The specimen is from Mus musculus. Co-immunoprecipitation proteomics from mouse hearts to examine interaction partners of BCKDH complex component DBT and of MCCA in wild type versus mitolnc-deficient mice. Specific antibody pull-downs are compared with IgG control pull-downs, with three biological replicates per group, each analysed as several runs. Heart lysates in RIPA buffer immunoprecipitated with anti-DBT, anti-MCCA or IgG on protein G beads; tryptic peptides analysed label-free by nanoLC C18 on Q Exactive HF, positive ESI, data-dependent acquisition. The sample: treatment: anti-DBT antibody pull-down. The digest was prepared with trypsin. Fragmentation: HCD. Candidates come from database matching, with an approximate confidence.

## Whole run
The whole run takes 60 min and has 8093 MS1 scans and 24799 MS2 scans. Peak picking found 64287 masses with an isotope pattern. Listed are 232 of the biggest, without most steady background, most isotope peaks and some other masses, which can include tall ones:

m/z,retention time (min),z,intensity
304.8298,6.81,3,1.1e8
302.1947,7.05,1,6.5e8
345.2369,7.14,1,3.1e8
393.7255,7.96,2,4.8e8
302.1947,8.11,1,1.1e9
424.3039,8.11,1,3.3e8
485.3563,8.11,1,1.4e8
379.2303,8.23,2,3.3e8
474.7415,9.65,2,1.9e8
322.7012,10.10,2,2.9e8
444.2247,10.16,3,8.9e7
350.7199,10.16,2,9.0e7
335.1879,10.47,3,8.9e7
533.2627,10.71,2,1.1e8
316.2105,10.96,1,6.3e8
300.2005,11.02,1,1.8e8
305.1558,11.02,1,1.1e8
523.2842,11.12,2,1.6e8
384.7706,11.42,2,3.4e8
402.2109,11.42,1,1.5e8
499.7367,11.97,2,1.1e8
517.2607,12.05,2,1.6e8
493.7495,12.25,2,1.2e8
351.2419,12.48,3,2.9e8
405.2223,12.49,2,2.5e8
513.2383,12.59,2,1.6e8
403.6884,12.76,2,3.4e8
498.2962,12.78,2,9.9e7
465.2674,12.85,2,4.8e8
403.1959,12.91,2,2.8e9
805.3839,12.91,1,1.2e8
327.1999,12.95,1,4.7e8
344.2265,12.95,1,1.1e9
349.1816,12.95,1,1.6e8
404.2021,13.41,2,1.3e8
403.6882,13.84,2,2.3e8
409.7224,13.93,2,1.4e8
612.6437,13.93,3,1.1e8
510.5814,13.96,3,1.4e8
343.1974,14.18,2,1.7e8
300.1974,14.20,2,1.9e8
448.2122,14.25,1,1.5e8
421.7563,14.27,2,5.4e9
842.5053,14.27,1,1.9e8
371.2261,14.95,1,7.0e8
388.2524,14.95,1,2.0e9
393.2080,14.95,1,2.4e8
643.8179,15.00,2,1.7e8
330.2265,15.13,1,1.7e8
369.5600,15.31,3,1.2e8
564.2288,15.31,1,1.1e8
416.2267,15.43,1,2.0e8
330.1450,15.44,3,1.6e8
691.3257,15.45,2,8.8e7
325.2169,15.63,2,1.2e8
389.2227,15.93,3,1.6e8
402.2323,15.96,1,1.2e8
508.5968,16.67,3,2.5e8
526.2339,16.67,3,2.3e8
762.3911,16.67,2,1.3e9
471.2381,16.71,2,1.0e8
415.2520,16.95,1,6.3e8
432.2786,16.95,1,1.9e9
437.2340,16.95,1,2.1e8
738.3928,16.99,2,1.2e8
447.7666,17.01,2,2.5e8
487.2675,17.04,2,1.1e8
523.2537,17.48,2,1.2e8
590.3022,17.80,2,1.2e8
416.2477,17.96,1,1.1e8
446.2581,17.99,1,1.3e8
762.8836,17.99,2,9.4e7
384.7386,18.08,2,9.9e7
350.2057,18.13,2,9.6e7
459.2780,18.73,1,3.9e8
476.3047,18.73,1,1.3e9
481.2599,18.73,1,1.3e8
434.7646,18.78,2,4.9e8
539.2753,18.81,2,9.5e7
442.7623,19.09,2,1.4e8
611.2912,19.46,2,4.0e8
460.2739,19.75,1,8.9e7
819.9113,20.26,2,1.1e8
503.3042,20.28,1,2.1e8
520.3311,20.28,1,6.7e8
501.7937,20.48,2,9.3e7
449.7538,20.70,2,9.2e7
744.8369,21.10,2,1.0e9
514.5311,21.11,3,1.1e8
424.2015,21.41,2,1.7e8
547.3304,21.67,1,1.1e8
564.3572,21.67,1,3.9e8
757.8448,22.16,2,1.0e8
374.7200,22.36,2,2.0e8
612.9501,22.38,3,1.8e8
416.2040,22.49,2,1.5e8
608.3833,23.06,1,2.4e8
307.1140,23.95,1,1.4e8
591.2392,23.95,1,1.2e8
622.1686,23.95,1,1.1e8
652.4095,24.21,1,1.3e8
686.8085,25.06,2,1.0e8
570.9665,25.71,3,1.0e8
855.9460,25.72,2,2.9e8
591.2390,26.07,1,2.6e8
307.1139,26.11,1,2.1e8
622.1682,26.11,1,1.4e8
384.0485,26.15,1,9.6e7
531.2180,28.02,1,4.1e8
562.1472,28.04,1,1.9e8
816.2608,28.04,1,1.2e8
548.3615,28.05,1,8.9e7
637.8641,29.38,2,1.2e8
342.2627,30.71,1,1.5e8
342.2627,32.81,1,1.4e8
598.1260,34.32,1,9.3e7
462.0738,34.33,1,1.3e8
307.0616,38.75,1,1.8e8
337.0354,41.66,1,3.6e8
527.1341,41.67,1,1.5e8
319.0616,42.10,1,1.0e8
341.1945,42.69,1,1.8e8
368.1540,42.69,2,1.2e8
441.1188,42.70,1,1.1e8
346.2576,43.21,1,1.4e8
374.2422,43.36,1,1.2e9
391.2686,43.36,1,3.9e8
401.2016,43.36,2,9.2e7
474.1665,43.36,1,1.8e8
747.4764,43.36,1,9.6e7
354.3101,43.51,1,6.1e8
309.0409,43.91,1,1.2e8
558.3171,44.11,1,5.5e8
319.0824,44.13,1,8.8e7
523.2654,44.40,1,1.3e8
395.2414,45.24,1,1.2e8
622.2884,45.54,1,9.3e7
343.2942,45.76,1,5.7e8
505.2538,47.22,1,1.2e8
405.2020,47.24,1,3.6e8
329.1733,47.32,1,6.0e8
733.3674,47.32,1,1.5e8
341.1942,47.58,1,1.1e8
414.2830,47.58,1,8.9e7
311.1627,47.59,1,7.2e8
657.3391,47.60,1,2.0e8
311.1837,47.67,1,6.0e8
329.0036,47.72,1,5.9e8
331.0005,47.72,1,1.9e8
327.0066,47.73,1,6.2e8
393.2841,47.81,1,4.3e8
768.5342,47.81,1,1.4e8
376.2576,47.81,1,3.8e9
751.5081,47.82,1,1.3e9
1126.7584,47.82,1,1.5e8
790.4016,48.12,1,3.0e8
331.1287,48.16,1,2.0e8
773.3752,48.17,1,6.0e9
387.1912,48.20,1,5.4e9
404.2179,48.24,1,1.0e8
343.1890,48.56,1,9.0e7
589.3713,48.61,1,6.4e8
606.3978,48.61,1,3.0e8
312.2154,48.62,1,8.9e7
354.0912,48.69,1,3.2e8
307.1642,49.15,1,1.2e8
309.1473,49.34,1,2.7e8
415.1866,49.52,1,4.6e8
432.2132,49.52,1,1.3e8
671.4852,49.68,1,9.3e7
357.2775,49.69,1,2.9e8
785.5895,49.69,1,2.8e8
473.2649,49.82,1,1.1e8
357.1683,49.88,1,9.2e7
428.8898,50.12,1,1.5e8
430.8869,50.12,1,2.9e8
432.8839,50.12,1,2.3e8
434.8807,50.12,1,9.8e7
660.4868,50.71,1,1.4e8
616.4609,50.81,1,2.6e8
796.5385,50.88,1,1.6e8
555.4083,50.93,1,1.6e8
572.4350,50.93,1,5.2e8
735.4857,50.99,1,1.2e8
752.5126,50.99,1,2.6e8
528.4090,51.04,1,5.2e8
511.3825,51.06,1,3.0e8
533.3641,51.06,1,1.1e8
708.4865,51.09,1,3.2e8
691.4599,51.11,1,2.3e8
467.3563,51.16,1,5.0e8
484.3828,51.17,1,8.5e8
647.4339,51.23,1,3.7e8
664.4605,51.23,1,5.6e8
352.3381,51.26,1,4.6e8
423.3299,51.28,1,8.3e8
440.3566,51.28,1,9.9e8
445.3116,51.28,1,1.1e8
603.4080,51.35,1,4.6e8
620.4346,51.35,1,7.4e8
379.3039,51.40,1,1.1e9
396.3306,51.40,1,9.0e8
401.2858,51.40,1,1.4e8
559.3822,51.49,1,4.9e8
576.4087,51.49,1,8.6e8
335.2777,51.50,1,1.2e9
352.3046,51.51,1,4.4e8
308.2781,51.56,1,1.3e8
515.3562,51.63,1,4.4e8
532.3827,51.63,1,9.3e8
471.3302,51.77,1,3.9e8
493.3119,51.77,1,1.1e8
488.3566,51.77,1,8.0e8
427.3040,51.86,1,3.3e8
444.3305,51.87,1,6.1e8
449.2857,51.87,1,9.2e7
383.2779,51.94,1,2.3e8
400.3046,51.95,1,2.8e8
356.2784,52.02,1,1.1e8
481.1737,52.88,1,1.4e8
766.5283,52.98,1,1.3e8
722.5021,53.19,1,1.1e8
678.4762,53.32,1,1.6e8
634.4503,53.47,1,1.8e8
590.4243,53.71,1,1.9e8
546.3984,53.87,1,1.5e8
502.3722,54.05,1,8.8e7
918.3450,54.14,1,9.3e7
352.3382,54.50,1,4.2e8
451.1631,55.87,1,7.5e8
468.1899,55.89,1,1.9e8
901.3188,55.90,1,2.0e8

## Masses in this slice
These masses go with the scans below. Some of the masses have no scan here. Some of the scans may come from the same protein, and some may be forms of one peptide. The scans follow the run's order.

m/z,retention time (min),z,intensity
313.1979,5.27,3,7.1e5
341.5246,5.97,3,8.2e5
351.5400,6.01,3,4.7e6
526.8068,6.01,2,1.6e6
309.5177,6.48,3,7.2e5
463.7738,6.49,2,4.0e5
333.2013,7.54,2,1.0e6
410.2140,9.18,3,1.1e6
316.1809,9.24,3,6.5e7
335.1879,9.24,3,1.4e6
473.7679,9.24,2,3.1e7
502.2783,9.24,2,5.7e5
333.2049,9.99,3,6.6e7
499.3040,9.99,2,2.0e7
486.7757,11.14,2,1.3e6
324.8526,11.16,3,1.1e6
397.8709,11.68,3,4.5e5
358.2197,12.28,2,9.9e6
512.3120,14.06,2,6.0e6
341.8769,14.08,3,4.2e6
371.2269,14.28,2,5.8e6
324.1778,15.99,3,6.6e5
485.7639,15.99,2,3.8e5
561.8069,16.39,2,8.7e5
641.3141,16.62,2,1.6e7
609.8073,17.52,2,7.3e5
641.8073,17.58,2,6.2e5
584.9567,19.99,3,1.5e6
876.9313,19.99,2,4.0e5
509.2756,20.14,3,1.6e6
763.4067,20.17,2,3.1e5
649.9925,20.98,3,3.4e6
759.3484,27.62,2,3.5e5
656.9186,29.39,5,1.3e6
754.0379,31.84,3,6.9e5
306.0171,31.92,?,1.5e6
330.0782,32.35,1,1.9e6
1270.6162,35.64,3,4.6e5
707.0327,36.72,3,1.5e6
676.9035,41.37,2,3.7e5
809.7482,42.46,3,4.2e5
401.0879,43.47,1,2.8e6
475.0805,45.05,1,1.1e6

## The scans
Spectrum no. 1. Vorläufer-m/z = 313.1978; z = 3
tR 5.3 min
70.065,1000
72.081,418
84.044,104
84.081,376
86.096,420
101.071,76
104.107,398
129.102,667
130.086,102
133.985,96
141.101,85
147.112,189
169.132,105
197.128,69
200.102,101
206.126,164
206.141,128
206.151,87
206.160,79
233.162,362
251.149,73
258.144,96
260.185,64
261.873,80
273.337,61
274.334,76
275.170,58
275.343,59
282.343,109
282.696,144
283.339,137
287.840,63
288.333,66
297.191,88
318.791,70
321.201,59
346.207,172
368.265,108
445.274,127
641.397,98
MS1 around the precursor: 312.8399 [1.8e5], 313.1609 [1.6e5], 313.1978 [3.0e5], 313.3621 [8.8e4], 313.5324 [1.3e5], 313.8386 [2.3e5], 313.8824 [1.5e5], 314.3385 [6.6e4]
Assignments:
147.11 → y1
275.17 → y2
346.21 → y3
445.27 → y4
641.40 → y6
321.20 → y6^2
297.19 → b3
129.10 → y1-H2O
130.09 → y1-NH3
258.14 → y2-NH3
141.10 → a2
70.07 → imm. P
72.08 → imm. V
84.04 → imm. Q-NH3
84.08 → imm. K-NH3
101.07 → imm. Q
Plausible peptides:
* PAKPVVAQK | 0.99
Protein: CDGSH iron-sulfur domain-containing protein 3, mitochondrial (Cisd3, B1AR13)

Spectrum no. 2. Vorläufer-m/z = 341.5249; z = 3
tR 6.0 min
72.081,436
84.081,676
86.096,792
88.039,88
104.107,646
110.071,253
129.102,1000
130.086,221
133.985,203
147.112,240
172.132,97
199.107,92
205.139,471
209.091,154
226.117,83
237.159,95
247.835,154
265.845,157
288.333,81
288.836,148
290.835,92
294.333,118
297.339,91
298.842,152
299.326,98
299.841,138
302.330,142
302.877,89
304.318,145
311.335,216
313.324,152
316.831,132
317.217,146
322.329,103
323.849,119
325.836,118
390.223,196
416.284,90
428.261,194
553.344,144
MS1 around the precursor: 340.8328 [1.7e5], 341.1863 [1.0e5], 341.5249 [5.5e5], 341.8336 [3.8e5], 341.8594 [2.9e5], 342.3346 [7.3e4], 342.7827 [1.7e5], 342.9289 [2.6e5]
Assignments:
147.11 → y1
317.22 → y3
416.28 → y4
553.34 → y5
390.22 → y7^2
129.10 → y1-H2O
130.09 → y1-NH3
226.12 → b2-H2O
88.04 → a1
72.08 → imm. V
84.08 → imm. K-NH3
86.10 → imm. L/I
110.07 → imm. H
Plausible peptides:
* DKPEHVGLK | 0.99
Protein: Iron-sulfur cluster assembly 1 homolog, mitochondrial (Isca1, Q9D924)

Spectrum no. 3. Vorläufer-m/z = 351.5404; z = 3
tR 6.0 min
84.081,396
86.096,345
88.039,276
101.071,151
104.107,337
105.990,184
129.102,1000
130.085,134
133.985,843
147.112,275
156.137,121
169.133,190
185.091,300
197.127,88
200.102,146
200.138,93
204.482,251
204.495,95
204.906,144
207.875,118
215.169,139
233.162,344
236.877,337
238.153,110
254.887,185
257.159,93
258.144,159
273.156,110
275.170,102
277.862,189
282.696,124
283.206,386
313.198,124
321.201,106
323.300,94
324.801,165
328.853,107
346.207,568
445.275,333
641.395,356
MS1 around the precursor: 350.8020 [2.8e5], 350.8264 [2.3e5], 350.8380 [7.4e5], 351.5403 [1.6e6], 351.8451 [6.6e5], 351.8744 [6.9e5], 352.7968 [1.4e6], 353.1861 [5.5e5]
Compared with scan 1, the neutral mass is about 115.03 Da heavier. Shared peaks include scan 1's y1, y2, y3, y4, y6 and y6^2.
Assignments:
147.11 → y1
275.17 → y2
346.21 → y3
445.28 → y4
641.40 → y6
321.20 → y6^2
313.20 → y9^3
129.10 → y1-H2O
130.09 → y1-NH3
257.16 → y2-H2O
258.14 → y2-NH3
88.04 → a1
185.09 → a2
84.08 → imm. K-NH3
101.07 → imm. Q
Plausible peptides:
* DPAKPVVAQK | 0.99
Protein: CDGSH iron-sulfur domain-containing protein 3, mitochondrial (Cisd3, B1AR13)

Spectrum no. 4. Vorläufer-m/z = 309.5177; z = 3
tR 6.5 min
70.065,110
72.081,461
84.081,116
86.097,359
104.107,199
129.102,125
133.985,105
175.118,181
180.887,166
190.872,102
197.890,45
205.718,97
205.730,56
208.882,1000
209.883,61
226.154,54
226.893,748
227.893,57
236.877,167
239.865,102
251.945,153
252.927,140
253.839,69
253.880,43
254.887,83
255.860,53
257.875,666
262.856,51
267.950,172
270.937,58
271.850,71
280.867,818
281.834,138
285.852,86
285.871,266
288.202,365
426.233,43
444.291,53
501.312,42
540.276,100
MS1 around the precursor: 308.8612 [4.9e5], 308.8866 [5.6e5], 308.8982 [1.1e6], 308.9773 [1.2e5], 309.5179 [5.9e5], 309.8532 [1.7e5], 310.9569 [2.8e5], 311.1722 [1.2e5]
Assignments:
175.12 → y1
288.20 → y2
444.29 → y4
501.31 → y5
226.15 → b2
426.23 → b4
540.28 → b6
70.07 → imm. P
72.08 → imm. V
84.08 → imm. K-NH3
86.10 → imm. L/I
Plausible peptides:
* KPEAGGVIR | 0.99
Protein: Large ribosomal subunit protein uL11m (Mrpl11, Q9CQF0)

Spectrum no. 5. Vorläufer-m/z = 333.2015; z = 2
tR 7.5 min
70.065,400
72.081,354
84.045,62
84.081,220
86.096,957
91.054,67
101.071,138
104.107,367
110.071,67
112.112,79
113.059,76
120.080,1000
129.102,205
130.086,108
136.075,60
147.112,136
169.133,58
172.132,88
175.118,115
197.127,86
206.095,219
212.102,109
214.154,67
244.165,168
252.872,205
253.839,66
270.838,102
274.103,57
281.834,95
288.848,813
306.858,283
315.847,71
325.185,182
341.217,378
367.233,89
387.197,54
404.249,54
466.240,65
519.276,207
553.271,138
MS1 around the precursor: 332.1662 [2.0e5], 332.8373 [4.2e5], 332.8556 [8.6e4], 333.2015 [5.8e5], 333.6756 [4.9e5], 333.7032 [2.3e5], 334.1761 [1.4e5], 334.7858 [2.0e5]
Assignments:
147.11 → y1
244.17 → y2
341.22 → y3
325.19 → b4
129.10 → y1-H2O
130.09 → y1-NH3
70.07 → imm. P
84.08 → imm. K-NH3
86.10 → imm. L/I
Plausible peptides:
* (+26)-AGLGPPK | 0.85
Protein: Max-binding protein MNT (Mnt, O08789)

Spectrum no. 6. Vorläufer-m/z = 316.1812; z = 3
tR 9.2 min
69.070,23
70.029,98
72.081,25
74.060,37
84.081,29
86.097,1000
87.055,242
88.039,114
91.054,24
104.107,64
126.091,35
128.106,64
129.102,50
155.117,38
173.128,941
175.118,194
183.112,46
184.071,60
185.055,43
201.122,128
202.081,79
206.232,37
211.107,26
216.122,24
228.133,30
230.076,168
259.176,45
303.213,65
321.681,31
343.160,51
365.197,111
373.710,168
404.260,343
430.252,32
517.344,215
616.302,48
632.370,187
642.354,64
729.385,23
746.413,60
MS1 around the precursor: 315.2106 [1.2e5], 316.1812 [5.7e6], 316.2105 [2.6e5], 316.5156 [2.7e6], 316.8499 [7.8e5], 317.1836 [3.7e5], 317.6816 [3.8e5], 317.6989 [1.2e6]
Assignments:
175.12 → y1
303.21 → y2
404.26 → y3
517.34 → y4
259.18 → y4^2
632.37 → y5
746.41 → y6
373.71 → y6^2
430.25 → y7^2
201.12 → b2
729.39 → y6-NH3
365.20 → y6-NH3^2
183.11 → b2-H2O
173.13 → a2
202.08 → int. ND-CO
228.13 → int. LN
230.08 → int. ND
343.16 → int. LND
74.06 → imm. T
84.08 → imm. K-NH3
86.10 → imm. L/I
87.06 → imm. N
88.04 → imm. D
Plausible peptides:
* SLNDITKR | 0.99
Protein: ATP synthase peripheral stalk subunit OSCP, mitochondrial (Atp5po, Q9DB20)

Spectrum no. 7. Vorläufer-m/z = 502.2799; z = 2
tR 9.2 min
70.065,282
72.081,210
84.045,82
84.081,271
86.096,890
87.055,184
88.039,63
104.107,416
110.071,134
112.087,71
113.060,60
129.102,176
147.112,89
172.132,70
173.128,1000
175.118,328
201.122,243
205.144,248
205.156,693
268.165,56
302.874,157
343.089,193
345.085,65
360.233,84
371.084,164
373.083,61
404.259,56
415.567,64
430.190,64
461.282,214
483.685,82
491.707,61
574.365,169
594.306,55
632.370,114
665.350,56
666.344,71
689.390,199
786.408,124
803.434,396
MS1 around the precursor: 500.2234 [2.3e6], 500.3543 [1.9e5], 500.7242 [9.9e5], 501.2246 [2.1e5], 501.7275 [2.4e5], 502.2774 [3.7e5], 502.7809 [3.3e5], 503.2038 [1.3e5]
Relative to scan 6, this peptide measures about 57.02 Da heavier. Shared peaks include that scan's b2 and y1. Moved by the same mass: that scan's y2 to 360.23, y3 to 461.28, y4 to 574.37, y5 to 689.39, y6 to 803.43.
Assignments:
175.12 → y1
360.23 → y2
461.28 → y3
574.37 → y4
689.39 → y5
803.43 → y6
201.12 → b2
430.19 → b4
786.41 → y6-NH3
173.13 → a2
86.10 → imm. L/I
87.06 → imm. N
88.04 → imm. D
112.09 → imm. R-NH3
Plausible peptides:
* SLNDITK(cam)R | 0.90
Protein: ATP synthase peripheral stalk subunit OSCP, mitochondrial (Atp5po, Q9DB20)

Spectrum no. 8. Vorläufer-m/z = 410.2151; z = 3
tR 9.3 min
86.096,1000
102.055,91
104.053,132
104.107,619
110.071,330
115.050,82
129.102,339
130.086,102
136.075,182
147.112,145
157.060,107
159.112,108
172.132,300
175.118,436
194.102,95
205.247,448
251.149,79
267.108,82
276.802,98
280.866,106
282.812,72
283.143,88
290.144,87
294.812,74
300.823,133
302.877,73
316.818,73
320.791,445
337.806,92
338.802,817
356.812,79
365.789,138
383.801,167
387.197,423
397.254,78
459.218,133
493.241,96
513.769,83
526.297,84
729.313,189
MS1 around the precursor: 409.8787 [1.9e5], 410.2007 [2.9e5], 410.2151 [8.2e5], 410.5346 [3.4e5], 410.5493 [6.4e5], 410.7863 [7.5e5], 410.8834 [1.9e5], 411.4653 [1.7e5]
Assignments:
147.11 → y1
397.25 → y3
526.30 → y4
459.22 → b4
129.10 → y1-H2O
130.09 → y1-NH3
86.10 → imm. L/I
102.06 → imm. E
104.05 → imm. M
110.07 → imm. H
Plausible peptides:
* SNKEIMEHIK | 0.90
Protein: Small ribosomal subunit protein mS25 (Mrps25, Q9D125)

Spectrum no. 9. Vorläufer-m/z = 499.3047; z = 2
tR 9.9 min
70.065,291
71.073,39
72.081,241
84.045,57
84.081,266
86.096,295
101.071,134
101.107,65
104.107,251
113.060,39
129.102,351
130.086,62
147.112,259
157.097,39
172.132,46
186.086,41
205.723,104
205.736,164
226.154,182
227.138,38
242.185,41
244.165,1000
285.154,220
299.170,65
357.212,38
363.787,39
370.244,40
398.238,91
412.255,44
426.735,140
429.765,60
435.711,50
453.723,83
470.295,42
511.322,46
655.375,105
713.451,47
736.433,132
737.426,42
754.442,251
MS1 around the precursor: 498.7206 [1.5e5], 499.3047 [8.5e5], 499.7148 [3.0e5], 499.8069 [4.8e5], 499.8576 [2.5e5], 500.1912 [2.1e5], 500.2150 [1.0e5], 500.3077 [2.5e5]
Assignments:
147.11 → y1
244.17 → y2
713.45 → y6
157.10 → b2
285.15 → b3
398.24 → b4
511.32 → b5
754.44 → b7
130.09 → y1-NH3
226.15 → y2-H2O
227.14 → y2-NH3
412.26 → y7-H2O^2
736.43 → b7-H2O
129.10 → a2
370.24 → a4
186.09 → int. GQ
242.19 → int. LK
299.17 → int. GQL
357.21 → int. LKD
470.30 → int. LLKD
70.07 → imm. P
72.08 → imm. V
84.05 → imm. Q-NH3
84.08 → imm. K-NH3
86.10 → imm. L/I
101.07 → imm. Q
101.11 → imm. K
Plausible peptides:
* VGQLLKDPK | 0.99
Protein: ATP synthase peripheral stalk subunit OSCP, mitochondrial (Atp5po, Q9DB20)

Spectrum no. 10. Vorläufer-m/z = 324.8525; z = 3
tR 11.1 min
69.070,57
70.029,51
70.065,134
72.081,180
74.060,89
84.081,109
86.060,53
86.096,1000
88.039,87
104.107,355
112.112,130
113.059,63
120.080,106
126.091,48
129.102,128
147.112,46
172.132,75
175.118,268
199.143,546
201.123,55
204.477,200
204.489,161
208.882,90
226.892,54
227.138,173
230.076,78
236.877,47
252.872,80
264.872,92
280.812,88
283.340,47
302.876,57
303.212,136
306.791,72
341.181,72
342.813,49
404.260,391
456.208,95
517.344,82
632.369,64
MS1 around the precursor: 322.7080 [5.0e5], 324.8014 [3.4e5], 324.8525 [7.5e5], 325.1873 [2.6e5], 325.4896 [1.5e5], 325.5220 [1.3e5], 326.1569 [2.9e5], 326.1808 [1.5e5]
Compared with scan 6, the neutral mass is about 26.01 Da heavier. The peaks in common include scan 6's y1, y2, y3, y4 and y5. Shifted by that mass: scan 6's b2 to 227.14.
Assignments:
175.12 → y1
303.21 → y2
404.26 → y3
517.34 → y4
632.37 → y5
227.14 → b2
341.18 → b3
456.21 → b4
86.06 → a1
199.14 → a2
230.08 → int. ND
74.06 → imm. T
84.08 → imm. K-NH3
86.10 → imm. L/I
88.04 → imm. D
Plausible peptides:
* (+26)-SLNDITKR | 0.85
Protein: ATP synthase peripheral stalk subunit OSCP, mitochondrial (Atp5po, Q9DB20)

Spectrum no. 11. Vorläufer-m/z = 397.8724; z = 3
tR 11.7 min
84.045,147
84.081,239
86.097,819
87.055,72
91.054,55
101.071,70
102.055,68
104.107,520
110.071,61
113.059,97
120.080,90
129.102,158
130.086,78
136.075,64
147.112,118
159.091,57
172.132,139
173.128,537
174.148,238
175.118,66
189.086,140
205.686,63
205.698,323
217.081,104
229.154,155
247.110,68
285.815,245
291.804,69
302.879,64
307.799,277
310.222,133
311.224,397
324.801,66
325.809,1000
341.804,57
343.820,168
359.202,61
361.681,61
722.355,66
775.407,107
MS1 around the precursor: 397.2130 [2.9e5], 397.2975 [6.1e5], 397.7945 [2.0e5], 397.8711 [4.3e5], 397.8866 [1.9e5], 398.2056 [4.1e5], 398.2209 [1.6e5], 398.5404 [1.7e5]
Assignments:
147.11 → y1
775.41 → y6
129.10 → y1-H2O
130.09 → y1-NH3
173.13 → a2
84.05 → imm. E-H2O
84.08 → imm. K-NH3
86.10 → imm. L/I
101.07 → imm. Q
102.06 → imm. E
159.09 → imm. W
Plausible peptides:
* SLSEADWQKK | 0.60
Protein: Methionine-R-sulfoxide reductase B2, mitochondrial (Msrb2, Q78J03), if the peptide is right

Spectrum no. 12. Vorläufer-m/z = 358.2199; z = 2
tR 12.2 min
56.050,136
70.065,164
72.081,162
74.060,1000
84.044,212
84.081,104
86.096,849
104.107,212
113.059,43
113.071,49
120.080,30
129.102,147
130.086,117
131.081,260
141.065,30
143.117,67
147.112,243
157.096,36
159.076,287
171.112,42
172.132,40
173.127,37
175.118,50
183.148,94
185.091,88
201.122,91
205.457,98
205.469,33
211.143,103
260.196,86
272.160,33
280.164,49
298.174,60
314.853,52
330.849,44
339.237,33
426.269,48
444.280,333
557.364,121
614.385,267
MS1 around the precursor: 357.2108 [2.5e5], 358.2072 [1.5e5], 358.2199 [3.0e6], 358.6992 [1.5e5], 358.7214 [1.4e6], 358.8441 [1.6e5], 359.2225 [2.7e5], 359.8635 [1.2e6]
Assignments:
147.11 → y1
260.20 → y2
444.28 → y4
557.36 → y5
614.39 → y6
159.08 → b2
272.16 → b3
129.10 → y1-H2O
130.09 → y1-NH3
339.24 → y3-H2O
426.27 → y4-H2O
141.07 → b2-H2O
74.06 → a1
131.08 → a2
143.12 → int. GL-CO
157.10 → int. SP-CO
171.11 → int. GL
173.13 → int. LS-CO
183.15 → int. PL-CO
185.09 → int. SP
201.12 → int. LS
211.14 → int. PL
280.16 → int. LSP-H2O
298.17 → int. LSP
70.07 → imm. P
84.08 → imm. K-NH3
86.10 → imm. L/I
Plausible peptides:
* TGLSPLK | 0.95
Protein: CDGSH iron-sulfur domain-containing protein 3, mitochondrial (Cisd3, B1AR13) (or a close relative)

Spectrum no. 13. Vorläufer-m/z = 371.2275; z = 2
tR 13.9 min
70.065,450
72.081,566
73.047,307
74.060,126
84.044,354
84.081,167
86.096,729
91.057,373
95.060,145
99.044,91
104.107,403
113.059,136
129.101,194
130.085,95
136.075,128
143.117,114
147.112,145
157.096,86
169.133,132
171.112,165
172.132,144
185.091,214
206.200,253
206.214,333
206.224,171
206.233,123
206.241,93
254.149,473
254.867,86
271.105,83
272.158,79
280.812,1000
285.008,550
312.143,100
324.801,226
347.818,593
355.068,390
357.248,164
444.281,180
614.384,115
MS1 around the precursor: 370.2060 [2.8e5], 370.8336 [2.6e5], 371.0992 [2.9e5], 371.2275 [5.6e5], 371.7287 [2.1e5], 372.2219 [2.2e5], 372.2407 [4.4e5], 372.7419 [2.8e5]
Compared with scan 12, this peptide measures about 26.02 Da heavier. The peaks in common include that scan's y1, y4 and y6. Moved by the same mass: that scan's b2 to 185.09.
Assignments:
147.11 → y1
357.25 → y3
444.28 → y4
614.38 → y6
185.09 → b2
129.10 → y1-H2O
130.09 → y1-NH3
157.10 → a2
70.07 → imm. P
74.06 → imm. T
84.08 → imm. K-NH3
86.10 → imm. L/I
Plausible peptides:
* (+26)-TGLSPLK | 0.70
Protein: CDGSH iron-sulfur domain-containing protein 3, mitochondrial (Cisd3, B1AR13) (or a close relative), if the peptide is right

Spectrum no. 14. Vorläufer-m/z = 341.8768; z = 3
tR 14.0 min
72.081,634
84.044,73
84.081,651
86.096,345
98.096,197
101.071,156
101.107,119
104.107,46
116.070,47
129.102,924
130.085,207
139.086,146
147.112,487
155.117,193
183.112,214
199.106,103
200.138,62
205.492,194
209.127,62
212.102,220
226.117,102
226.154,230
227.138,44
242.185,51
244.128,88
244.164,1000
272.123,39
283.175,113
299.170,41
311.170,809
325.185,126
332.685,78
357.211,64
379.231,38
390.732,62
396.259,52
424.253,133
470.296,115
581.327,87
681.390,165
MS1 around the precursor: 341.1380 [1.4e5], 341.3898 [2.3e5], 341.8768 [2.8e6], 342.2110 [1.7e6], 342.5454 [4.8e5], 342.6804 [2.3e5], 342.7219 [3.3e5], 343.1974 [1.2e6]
Against scan 9, this peptide measures about 26.01 Da heavier. Recurring here: that scan's y1 and y2. Shifted by that mass: that scan's b2 to 183.11, b3 to 311.17, b4 to 424.25.
Assignments:
147.11 → y1
244.16 → y2
183.11 → b2
311.17 → b3
424.25 → b4
390.73 → b7^2
129.10 → y1-H2O
130.09 → y1-NH3
226.15 → y2-H2O
227.14 → y2-NH3
98.10 → a1
155.12 → a2
283.18 → a3
396.26 → a4
242.19 → int. LK
244.13 → int. KD
299.17 → int. GQL
357.21 → int. LKD
470.30 → int. LLKD
72.08 → imm. V
84.04 → imm. Q-NH3
84.08 → imm. K-NH3
86.10 → imm. L/I
101.07 → imm. Q
101.11 → imm. K
Plausible peptides:
* (+26)-VGQLLKDPK | 0.90
Protein: ATP synthase peripheral stalk subunit OSCP, mitochondrial (Atp5po, Q9DB20)

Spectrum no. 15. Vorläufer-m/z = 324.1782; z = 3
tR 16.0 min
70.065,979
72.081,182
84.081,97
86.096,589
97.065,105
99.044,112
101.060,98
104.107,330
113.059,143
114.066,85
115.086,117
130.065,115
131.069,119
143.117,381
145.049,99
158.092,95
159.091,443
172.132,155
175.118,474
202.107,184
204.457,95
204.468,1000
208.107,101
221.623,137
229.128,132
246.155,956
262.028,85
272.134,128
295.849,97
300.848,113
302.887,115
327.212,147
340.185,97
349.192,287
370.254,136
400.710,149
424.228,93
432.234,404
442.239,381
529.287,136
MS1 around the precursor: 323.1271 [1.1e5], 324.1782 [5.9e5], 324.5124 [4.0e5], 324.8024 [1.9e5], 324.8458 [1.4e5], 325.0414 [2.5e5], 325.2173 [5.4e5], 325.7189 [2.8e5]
Assignments:
175.12 → y1
246.16 → y2
432.23 → y3
529.29 → y4
400.71 → y6^2
327.21 → b3
442.24 → b4
221.62 → b4^2
158.09 → y1-NH3
229.13 → y2-NH3
208.11 → y3-NH3^2
424.23 → b4-H2O
143.12 → a2
272.13 → int. RD
70.07 → imm. P
86.10 → imm. L/I
159.09 → imm. W
Plausible peptides:
* GLRDPWAR | 0.99
Protein: NADH dehydrogenase [ubiquinone] 1 beta subcomplex subunit 3 (Ndufb3, Q9CQZ6)

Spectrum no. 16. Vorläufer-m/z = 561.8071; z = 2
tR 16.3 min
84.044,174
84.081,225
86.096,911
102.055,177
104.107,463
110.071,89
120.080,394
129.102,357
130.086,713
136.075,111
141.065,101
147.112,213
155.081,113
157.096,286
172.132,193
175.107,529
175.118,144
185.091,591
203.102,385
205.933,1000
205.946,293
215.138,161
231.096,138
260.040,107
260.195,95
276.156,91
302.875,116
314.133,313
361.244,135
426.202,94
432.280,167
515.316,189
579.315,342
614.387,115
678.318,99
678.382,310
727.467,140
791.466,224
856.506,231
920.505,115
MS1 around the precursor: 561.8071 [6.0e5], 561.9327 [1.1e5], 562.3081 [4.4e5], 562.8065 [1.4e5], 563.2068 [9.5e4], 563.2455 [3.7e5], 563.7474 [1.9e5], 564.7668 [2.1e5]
Assignments:
147.11 → y1
260.20 → y2
361.24 → y3
432.28 → y4
579.32 → y5
678.38 → y6
791.47 → y7
920.51 → y8
203.10 → b2
129.10 → y1-H2O
130.09 → y1-NH3
515.32 → y5-CH4SO
614.39 → y6-CH4SO
727.47 → y7-CH4SO
856.51 → y8-CH4SO
185.09 → b2-H2O
314.13 → b3-H2O
175.11 → a2
215.14 → int. TL
231.10 → int. TE
84.04 → imm. E-H2O
84.08 → imm. K-NH3
86.10 → imm. L/I
102.06 → imm. E
Plausible peptides:
* TTELVM(ox)ATLK | 0.99
Protein: Ubiquinol-cytochrome-c reductase complex assembly factor 3 (Uqcc3, Q8K2T4)

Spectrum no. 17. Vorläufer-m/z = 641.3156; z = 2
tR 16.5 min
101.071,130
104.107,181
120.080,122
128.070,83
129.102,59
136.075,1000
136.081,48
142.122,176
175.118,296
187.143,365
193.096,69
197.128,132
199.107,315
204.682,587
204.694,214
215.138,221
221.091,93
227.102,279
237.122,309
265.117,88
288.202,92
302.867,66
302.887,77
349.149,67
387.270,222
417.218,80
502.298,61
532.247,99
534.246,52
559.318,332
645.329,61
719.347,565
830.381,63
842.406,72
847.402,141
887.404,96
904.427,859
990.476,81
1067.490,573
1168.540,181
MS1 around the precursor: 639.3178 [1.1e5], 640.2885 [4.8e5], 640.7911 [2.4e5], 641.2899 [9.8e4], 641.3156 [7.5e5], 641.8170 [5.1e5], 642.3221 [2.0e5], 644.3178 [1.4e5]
Assignments:
175.12 → y1
288.20 → y2
387.27 → y3
502.30 → y4
559.32 → y5
719.35 → y6
847.40 → y7
904.43 → y8
1067.49 → y9
534.25 → y9^2
1168.54 → y10
215.14 → b2
830.38 → y7-NH3
887.40 → y8-NH3
197.13 → b2-H2O
187.14 → a2
193.10 → int. YG-CO
221.09 → int. YG
237.12 → int. TY-CO
265.12 → int. TY
349.15 → int. YGQ
101.07 → imm. Q
136.08 → imm. Y
Plausible peptides:
* ITYGQC(cam)GDVLR | 0.99
Protein: Myosin light chain 3 (Myl3, P09542) (or a close relative)

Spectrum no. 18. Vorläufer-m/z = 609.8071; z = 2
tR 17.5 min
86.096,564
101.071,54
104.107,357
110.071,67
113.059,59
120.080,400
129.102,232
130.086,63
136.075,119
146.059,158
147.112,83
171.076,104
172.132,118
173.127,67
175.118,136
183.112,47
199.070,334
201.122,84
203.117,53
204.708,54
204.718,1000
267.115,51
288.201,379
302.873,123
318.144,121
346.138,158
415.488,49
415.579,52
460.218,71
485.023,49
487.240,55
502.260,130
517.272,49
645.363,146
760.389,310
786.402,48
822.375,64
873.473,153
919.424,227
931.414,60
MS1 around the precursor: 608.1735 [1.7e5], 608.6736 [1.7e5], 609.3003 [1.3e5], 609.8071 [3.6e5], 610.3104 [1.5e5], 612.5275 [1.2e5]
Assignments:
175.12 → y1
288.20 → y2
517.27 → y4
645.36 → y5
760.39 → y6
873.47 → y7
199.07 → b2
346.14 → b3
931.41 → b8
502.26 → y8-NH3^2
171.08 → a2
318.14 → a3
86.10 → imm. L/I
120.08 → imm. F
Plausible peptides:
* (+26)-DGFIDKNDLR | 0.80
Protein: Myosin regulatory light chain 2, ventricular/cardiac muscle isoform (Myl2, P51667), if the peptide is right

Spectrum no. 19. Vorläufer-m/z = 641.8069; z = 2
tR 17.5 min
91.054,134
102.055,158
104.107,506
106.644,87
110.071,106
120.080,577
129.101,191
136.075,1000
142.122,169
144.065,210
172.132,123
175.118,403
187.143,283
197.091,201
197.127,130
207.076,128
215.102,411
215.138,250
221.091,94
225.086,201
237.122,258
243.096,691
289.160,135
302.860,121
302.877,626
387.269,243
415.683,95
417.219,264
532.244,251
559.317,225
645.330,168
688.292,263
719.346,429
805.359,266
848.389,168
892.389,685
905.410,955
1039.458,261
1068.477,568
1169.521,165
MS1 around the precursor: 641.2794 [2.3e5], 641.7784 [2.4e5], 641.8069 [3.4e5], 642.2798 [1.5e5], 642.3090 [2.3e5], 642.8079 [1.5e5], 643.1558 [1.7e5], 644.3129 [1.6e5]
Against scan 17, this peptide measures about 0.98 Da heavier. Recurring here: scan 17's b2, y1, y3, y5 and y6. Moved by the same mass: that scan's y7 to 848.39, y8 to 905.41, y9 to 1068.48, y10 to 1169.52.
Assignments:
175.12 → y1
387.27 → y3
559.32 → y5
719.35 → y6
848.39 → y7
905.41 → y8
1068.48 → y9
1169.52 → y10
215.14 → b2
197.13 → b2-H2O
187.14 → a2
215.10 → int. DV
221.09 → int. YG
136.08 → imm. Y
Plausible peptides:
* ITYGQ(deam)C(cam)GDVLR | 0.99
Protein: Myosin light chain 3 (Myl3, P09542) (or a close relative)

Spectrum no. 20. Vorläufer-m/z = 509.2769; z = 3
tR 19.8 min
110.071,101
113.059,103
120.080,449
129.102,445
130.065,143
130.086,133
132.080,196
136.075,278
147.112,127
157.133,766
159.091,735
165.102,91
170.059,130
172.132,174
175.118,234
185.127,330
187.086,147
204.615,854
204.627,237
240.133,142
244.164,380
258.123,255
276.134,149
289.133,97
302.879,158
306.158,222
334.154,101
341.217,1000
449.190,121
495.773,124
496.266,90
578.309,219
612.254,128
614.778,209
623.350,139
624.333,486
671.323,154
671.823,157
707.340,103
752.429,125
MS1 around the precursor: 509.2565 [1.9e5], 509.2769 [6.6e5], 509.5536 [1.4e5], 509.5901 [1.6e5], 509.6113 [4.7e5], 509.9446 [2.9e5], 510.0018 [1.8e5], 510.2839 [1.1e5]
Assignments:
147.11 → y1
244.16 → y2
341.22 → y3
624.33 → y6
752.43 → y7
578.31 → y10^2
185.13 → b2
129.10 → y1-H2O
130.09 → y1-NH3
496.27 → y9-NH3^2
157.13 → a2
258.12 → int. AW
276.13 → int. FQ
306.16 → int. WF-CO
334.15 → int. WF
120.08 → imm. F
159.09 → imm. W
Plausible peptides:
* LAWFQQKPGQ(deam)PPK | 0.90

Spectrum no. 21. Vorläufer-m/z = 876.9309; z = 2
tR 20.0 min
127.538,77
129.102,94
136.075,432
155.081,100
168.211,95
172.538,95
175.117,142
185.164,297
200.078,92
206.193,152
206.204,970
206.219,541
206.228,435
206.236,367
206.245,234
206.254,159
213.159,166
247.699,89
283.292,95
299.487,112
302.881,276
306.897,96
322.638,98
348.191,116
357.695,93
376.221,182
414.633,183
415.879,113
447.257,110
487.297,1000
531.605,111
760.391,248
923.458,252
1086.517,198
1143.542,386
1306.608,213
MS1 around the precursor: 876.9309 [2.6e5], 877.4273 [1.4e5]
Assignments:
175.12 → y1
487.30 → y4
760.39 → y7
923.46 → y8
1086.52 → y9
1143.54 → y10
1306.61 → y11
213.16 → b2
376.22 → b3
447.26 → b4
185.16 → a2
348.19 → int. LYA
136.08 → imm. Y
Plausible peptides:
* VLYAYGYYTGDPSKR | 0.99
Protein: Glutathione S-transferase 3, mitochondrial (Mgst3, Q9CPU4)

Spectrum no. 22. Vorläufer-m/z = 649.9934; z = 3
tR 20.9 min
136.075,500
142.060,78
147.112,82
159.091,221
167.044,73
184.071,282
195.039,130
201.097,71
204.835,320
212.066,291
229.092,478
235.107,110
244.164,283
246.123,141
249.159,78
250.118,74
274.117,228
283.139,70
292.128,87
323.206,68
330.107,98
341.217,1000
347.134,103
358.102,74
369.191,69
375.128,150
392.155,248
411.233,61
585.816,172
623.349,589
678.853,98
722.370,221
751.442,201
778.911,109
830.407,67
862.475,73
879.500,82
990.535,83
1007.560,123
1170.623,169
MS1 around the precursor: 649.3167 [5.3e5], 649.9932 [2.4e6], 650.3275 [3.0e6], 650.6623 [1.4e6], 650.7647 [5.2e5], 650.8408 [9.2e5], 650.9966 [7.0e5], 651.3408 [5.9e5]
Assignments: nothing assigned
Plausible peptides: none found

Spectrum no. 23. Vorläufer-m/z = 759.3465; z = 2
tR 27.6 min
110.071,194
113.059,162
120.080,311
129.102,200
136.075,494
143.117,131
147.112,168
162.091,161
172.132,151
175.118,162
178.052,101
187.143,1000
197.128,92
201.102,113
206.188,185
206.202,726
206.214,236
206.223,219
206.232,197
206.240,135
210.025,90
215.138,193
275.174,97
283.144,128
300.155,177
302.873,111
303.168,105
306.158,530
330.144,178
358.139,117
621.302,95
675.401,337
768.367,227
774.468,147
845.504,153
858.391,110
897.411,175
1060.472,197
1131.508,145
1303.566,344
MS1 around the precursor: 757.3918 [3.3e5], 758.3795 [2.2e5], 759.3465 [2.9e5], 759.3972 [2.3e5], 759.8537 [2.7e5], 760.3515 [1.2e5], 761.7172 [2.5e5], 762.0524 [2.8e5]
Assignments:
175.12 → y1
306.16 → y2
621.30 → y5
768.37 → y6
1060.47 → y8
1131.51 → y9
1303.57 → y11
215.14 → b2
197.13 → b2-H2O
187.14 → a2
120.08 → imm. F
136.08 → imm. Y
Plausible peptides:
* TLGDAYEFTVDMR | 0.99
Protein: Heat shock protein beta-7 (Hspb7, P35385)

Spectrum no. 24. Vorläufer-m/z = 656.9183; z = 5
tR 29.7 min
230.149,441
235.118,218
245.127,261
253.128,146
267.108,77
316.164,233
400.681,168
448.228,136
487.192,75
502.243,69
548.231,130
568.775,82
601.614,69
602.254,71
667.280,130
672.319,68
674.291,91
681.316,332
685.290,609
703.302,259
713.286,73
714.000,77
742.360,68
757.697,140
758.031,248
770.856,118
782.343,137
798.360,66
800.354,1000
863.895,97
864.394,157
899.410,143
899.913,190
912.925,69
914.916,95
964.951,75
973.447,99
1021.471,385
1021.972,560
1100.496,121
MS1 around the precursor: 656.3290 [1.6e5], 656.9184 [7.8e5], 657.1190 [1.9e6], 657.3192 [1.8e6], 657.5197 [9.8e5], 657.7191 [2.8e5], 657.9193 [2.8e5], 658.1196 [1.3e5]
Assignments:
253.13 → y2
602.25 → y5
703.30 → y6
800.35 → y7
400.68 → y7^2
230.15 → b2
757.70 → b20^3
235.12 → y2-H2O
685.29 → y6-H2O
782.34 → y7-H2O
672.32 → y12-NH3^2
245.13 → int. PF
267.11 → int. EH
316.16 → int. PFA
448.23 → int. NPHV
487.19 → int. GYEH
502.24 → int. PFAW
548.23 → int. PTGYE
674.29 → int. PFAWGD
758.03 → b20^3 13C
Plausible peptides:
* TKPFAWGDGNHTLFHNPHVNPLPTGYEHP | 0.60
Protein: Cytochrome c oxidase subunit 6A2, mitochondrial (Cox6a2, P43023), if the peptide is right

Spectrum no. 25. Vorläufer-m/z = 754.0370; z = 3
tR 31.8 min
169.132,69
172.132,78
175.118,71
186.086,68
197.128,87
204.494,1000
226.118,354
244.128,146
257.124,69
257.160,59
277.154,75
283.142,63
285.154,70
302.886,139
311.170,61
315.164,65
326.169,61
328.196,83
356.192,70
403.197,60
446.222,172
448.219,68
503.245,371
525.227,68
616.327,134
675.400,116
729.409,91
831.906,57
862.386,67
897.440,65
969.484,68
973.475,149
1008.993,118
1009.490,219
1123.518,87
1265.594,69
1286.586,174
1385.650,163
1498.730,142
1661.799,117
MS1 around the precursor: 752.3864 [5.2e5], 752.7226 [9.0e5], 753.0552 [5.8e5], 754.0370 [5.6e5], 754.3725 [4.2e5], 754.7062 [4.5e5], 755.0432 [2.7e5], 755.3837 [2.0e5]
Assignments:
446.22 → y4
503.25 → y5
616.33 → y6
729.41 → y7
1123.52 → y10
1286.59 → y11
1385.65 → y12
1498.73 → y13
1661.80 → y14
973.48 → y18^2
1008.99 → y19^2
244.13 → b3
315.16 → b4
226.12 → b3-H2O
186.09 → int. AGG
257.12 → int. AGGA
277.15 → int. YL
285.15 → int. VAGG
1009.49 → y19^2 13C
Plausible peptides:
* GSVAGGAVYLVYDQELLGPSDK, carrying a sodium ion in place of a proton (+21.982 Da) at an undetermined site | 0.90
Protein: MICOS complex subunit MIC13 (Micos13, Q8R404)

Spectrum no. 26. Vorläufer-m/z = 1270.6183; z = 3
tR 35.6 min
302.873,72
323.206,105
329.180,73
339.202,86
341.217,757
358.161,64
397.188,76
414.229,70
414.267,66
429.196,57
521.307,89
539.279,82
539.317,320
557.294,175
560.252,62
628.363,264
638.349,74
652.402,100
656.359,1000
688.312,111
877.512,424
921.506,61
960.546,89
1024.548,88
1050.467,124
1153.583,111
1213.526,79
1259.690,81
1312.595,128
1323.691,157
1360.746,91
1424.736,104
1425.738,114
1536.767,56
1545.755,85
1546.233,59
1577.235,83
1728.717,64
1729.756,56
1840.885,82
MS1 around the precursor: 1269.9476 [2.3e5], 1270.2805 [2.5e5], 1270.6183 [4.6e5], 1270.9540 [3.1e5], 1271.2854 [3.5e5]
Assignments:
341.22 → y3
539.32 → y5
652.40 → y6
877.51 → y8
1024.55 → y9
1153.58 → y10
1323.69 → y12
1424.74 → y13
1840.89 → y16
329.18 → b3
557.29 → b5
656.36 → b6
921.51 → b9
323.21 → y3-H2O
521.31 → y5-H2O
960.55 → y9-CH4SO
1259.69 → y12-CH4SO
1360.75 → y13-CH4SO
539.28 → b5-H2O
638.35 → b6-H2O
628.36 → a6
339.20 → int. PQL
358.16 → int. EEV
397.19 → int. PPAM
429.20 → int. AEEV
560.25 → int. PPAMY
688.31 → int. PPAMYQ
1425.74 → y13 13C
Plausible peptides:
* KAEEVVPPAMYQFSQYVC(cam)QQTGLEM(ox)PQLPTPPK at M+2 | 0.80
Protein: MICOS complex subunit MIC13 (Micos13, Q8R404), if the peptide is right

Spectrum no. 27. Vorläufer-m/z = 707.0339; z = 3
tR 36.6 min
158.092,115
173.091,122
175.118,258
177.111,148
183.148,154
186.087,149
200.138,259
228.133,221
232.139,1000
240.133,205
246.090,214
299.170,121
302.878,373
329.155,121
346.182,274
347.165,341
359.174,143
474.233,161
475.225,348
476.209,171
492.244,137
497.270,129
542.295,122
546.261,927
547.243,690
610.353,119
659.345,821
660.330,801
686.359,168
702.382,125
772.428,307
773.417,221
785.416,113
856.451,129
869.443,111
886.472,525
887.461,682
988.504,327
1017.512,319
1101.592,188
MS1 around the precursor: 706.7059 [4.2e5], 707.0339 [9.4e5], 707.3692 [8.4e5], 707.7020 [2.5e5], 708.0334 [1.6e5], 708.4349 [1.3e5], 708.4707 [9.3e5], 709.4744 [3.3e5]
Assignments:
175.12 → y1
232.14 → y2
346.18 → y3
475.23 → y4
546.26 → y5
659.35 → y6
772.43 → y7
886.47 → y8
1017.51 → y9
492.24 → b4
702.38 → b6
988.50 → b9
1101.59 → b10
158.09 → y1-NH3
329.16 → y3-NH3
869.44 → y8-NH3
240.13 → b2-H2O
474.23 → b4-H2O
785.42 → b7-H2O
856.45 → b8-H2O
542.30 → b10-H2O^2
173.09 → int. TA
186.09 → int. AN
200.14 → int. NL-CO
228.13 → int. NL
246.09 → int. MN
299.17 → int. ANL
359.17 → int. NLM
497.27 → int. PLTAN
610.35 → int. PLTANL
Plausible peptides:
* EKFSPLTANLMNLLAENGR at M+1 | 0.90
Protein: ATP synthase peripheral stalk subunit OSCP, mitochondrial (Atp5po, Q9DB20)

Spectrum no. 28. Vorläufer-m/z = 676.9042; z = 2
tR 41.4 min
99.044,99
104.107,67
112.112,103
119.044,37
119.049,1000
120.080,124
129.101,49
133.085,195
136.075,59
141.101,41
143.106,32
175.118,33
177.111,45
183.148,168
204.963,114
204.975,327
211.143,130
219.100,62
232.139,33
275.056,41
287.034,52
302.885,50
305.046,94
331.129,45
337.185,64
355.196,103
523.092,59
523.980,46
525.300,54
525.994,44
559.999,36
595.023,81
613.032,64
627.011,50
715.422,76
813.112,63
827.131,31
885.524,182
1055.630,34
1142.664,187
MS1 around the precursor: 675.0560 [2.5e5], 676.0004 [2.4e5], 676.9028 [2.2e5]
Assignments:
175.12 → y1
232.14 → y2
715.42 → y6
885.52 → y8
1055.63 → y10
1142.66 → y11
211.14 → b2
355.20 → b4
525.30 → b6
337.19 → b4-H2O
112.11 → a1
183.15 → a2
Plausible peptides:
* (+26)-IASGLGLAWIIGR | 0.85
Protein: Glutathione S-transferase 3, mitochondrial (Mgst3, Q9CPU4)

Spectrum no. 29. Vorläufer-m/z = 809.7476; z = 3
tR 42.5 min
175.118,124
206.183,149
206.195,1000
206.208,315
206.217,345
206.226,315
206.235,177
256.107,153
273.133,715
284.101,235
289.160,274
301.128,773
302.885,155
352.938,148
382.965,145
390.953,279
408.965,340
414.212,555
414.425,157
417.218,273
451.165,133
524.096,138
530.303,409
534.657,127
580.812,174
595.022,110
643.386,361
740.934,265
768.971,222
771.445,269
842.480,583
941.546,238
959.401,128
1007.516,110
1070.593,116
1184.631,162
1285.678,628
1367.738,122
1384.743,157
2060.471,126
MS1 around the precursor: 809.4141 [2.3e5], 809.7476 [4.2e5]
Assignments:
175.12 → y1
289.16 → y3
417.22 → y4
530.30 → y5
643.39 → y6
771.45 → y7
842.48 → y8
941.55 → y9
1070.59 → y10
1184.63 → y11
1285.68 → y12
1384.74 → y13
301.13 → b2
414.21 → b3
284.10 → b2-NH3
273.13 → a2
Plausible peptides:
* NWLLFAC(cam)HVTNEVAQLIQGGR at M+1 | 0.90

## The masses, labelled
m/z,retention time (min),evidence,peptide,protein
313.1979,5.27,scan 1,PAKPVVAQK,Cisd3
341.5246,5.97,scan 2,DKPEHVGLK,Isca1
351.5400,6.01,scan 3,DPAKPVVAQK,Cisd3
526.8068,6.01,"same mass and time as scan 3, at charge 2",DPAKPVVAQK,Cisd3
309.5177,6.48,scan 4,KPEAGGVIR,Mrpl11
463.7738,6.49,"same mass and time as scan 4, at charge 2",KPEAGGVIR,Mrpl11
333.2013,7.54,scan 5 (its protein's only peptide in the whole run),(+26)-AGLGPPK,Mnt (rests on one peptide)
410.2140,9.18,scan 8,SNKEIMEHIK,Mrps25
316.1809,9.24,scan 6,SLNDITKR,Atp5po
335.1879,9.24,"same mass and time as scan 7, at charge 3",SLNDITK(cam)R,Atp5po
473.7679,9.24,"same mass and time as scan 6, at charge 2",SLNDITKR,Atp5po
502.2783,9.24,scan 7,SLNDITK(cam)R,Atp5po
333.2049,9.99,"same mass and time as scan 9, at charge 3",VGQLLKDPK,Atp5po
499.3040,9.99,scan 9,VGQLLKDPK,Atp5po
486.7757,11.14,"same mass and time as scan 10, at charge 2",(+26)-SLNDITKR,Atp5po
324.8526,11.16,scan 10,(+26)-SLNDITKR,Atp5po
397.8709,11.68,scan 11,SLSEADWQKK (uncertain),"Msrb2, if the peptide is right"
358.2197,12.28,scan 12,TGLSPLK,Cisd3 (or a close relative)
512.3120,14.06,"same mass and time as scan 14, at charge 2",(+26)-VGQLLKDPK,Atp5po
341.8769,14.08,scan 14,(+26)-VGQLLKDPK,Atp5po
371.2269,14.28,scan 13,(+26)-TGLSPLK (uncertain),"Cisd3 (or a close relative), if the peptide is right"
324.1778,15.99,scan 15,GLRDPWAR,Ndufb3
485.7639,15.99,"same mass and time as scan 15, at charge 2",GLRDPWAR,Ndufb3
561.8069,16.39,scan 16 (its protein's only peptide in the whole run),TTELVM(ox)ATLK,Uqcc3 (rests on one peptide)
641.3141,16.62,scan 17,ITYGQC(cam)GDVLR,Myl3 (or a close relative)
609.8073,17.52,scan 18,(+26)-DGFIDKNDLR (uncertain),"Myl2, if the peptide is right"
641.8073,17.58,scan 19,ITYGQ(deam)C(cam)GDVLR,Myl3 (or a close relative)
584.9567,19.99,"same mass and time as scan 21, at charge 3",VLYAYGYYTGDPSKR,Mgst3
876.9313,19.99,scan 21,VLYAYGYYTGDPSKR,Mgst3
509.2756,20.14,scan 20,LAWFQQKPGQ(deam)PPK,-
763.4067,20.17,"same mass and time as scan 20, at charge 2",LAWFQQKPGQ(deam)PPK,-
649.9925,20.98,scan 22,unknown,-
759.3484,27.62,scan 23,TLGDAYEFTVDMR,Hspb7
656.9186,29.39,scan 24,TKPFAWGDGNHTLFHNPHVNPLPTGYEHP (uncertain),"Cox6a2, if the peptide is right"
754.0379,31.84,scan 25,"GSVAGGAVYLVYDQELLGPSDK, carrying a sodium ion in place of a proton (+21.982 Da) at an undetermined site",Micos13
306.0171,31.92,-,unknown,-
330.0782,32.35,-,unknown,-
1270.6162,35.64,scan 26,KAEEVVPPAMYQFSQYVC(cam)QQTGLEM(ox)PQLPTPPK at M+2 (uncertain),"Micos13, if the peptide is right"
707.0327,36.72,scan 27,EKFSPLTANLMNLLAENGR at M+1,Atp5po
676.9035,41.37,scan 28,(+26)-IASGLGLAWIIGR,Mgst3
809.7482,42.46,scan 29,NWLLFAC(cam)HVTNEVAQLIQGGR at M+1,-
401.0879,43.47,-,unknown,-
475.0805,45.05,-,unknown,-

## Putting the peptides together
- Scans 1, 3 and 12: 3 peptides of CDGSH iron-sulfur domain-containing protein 3, mitochondrial (Cisd3, B1AR13). These scans cover residues 45-54 and 90-96 of its 137 residues. 1 of the peptides could also come from a close relative. Scan 13 may belong here too.
- Scans 6, 7, 9, 10, 14 and 27: 3 peptides of ATP synthase peripheral stalk subunit OSCP, mitochondrial (Atp5po, Q9DB20). These scans cover residues 65-73 and 91-117 of its 213 residues.
- Scans 21 and 28: 2 peptides of Glutathione S-transferase 3, mitochondrial (Mgst3, Q9CPU4). These scans cover residues 85-112 of its 153 residues.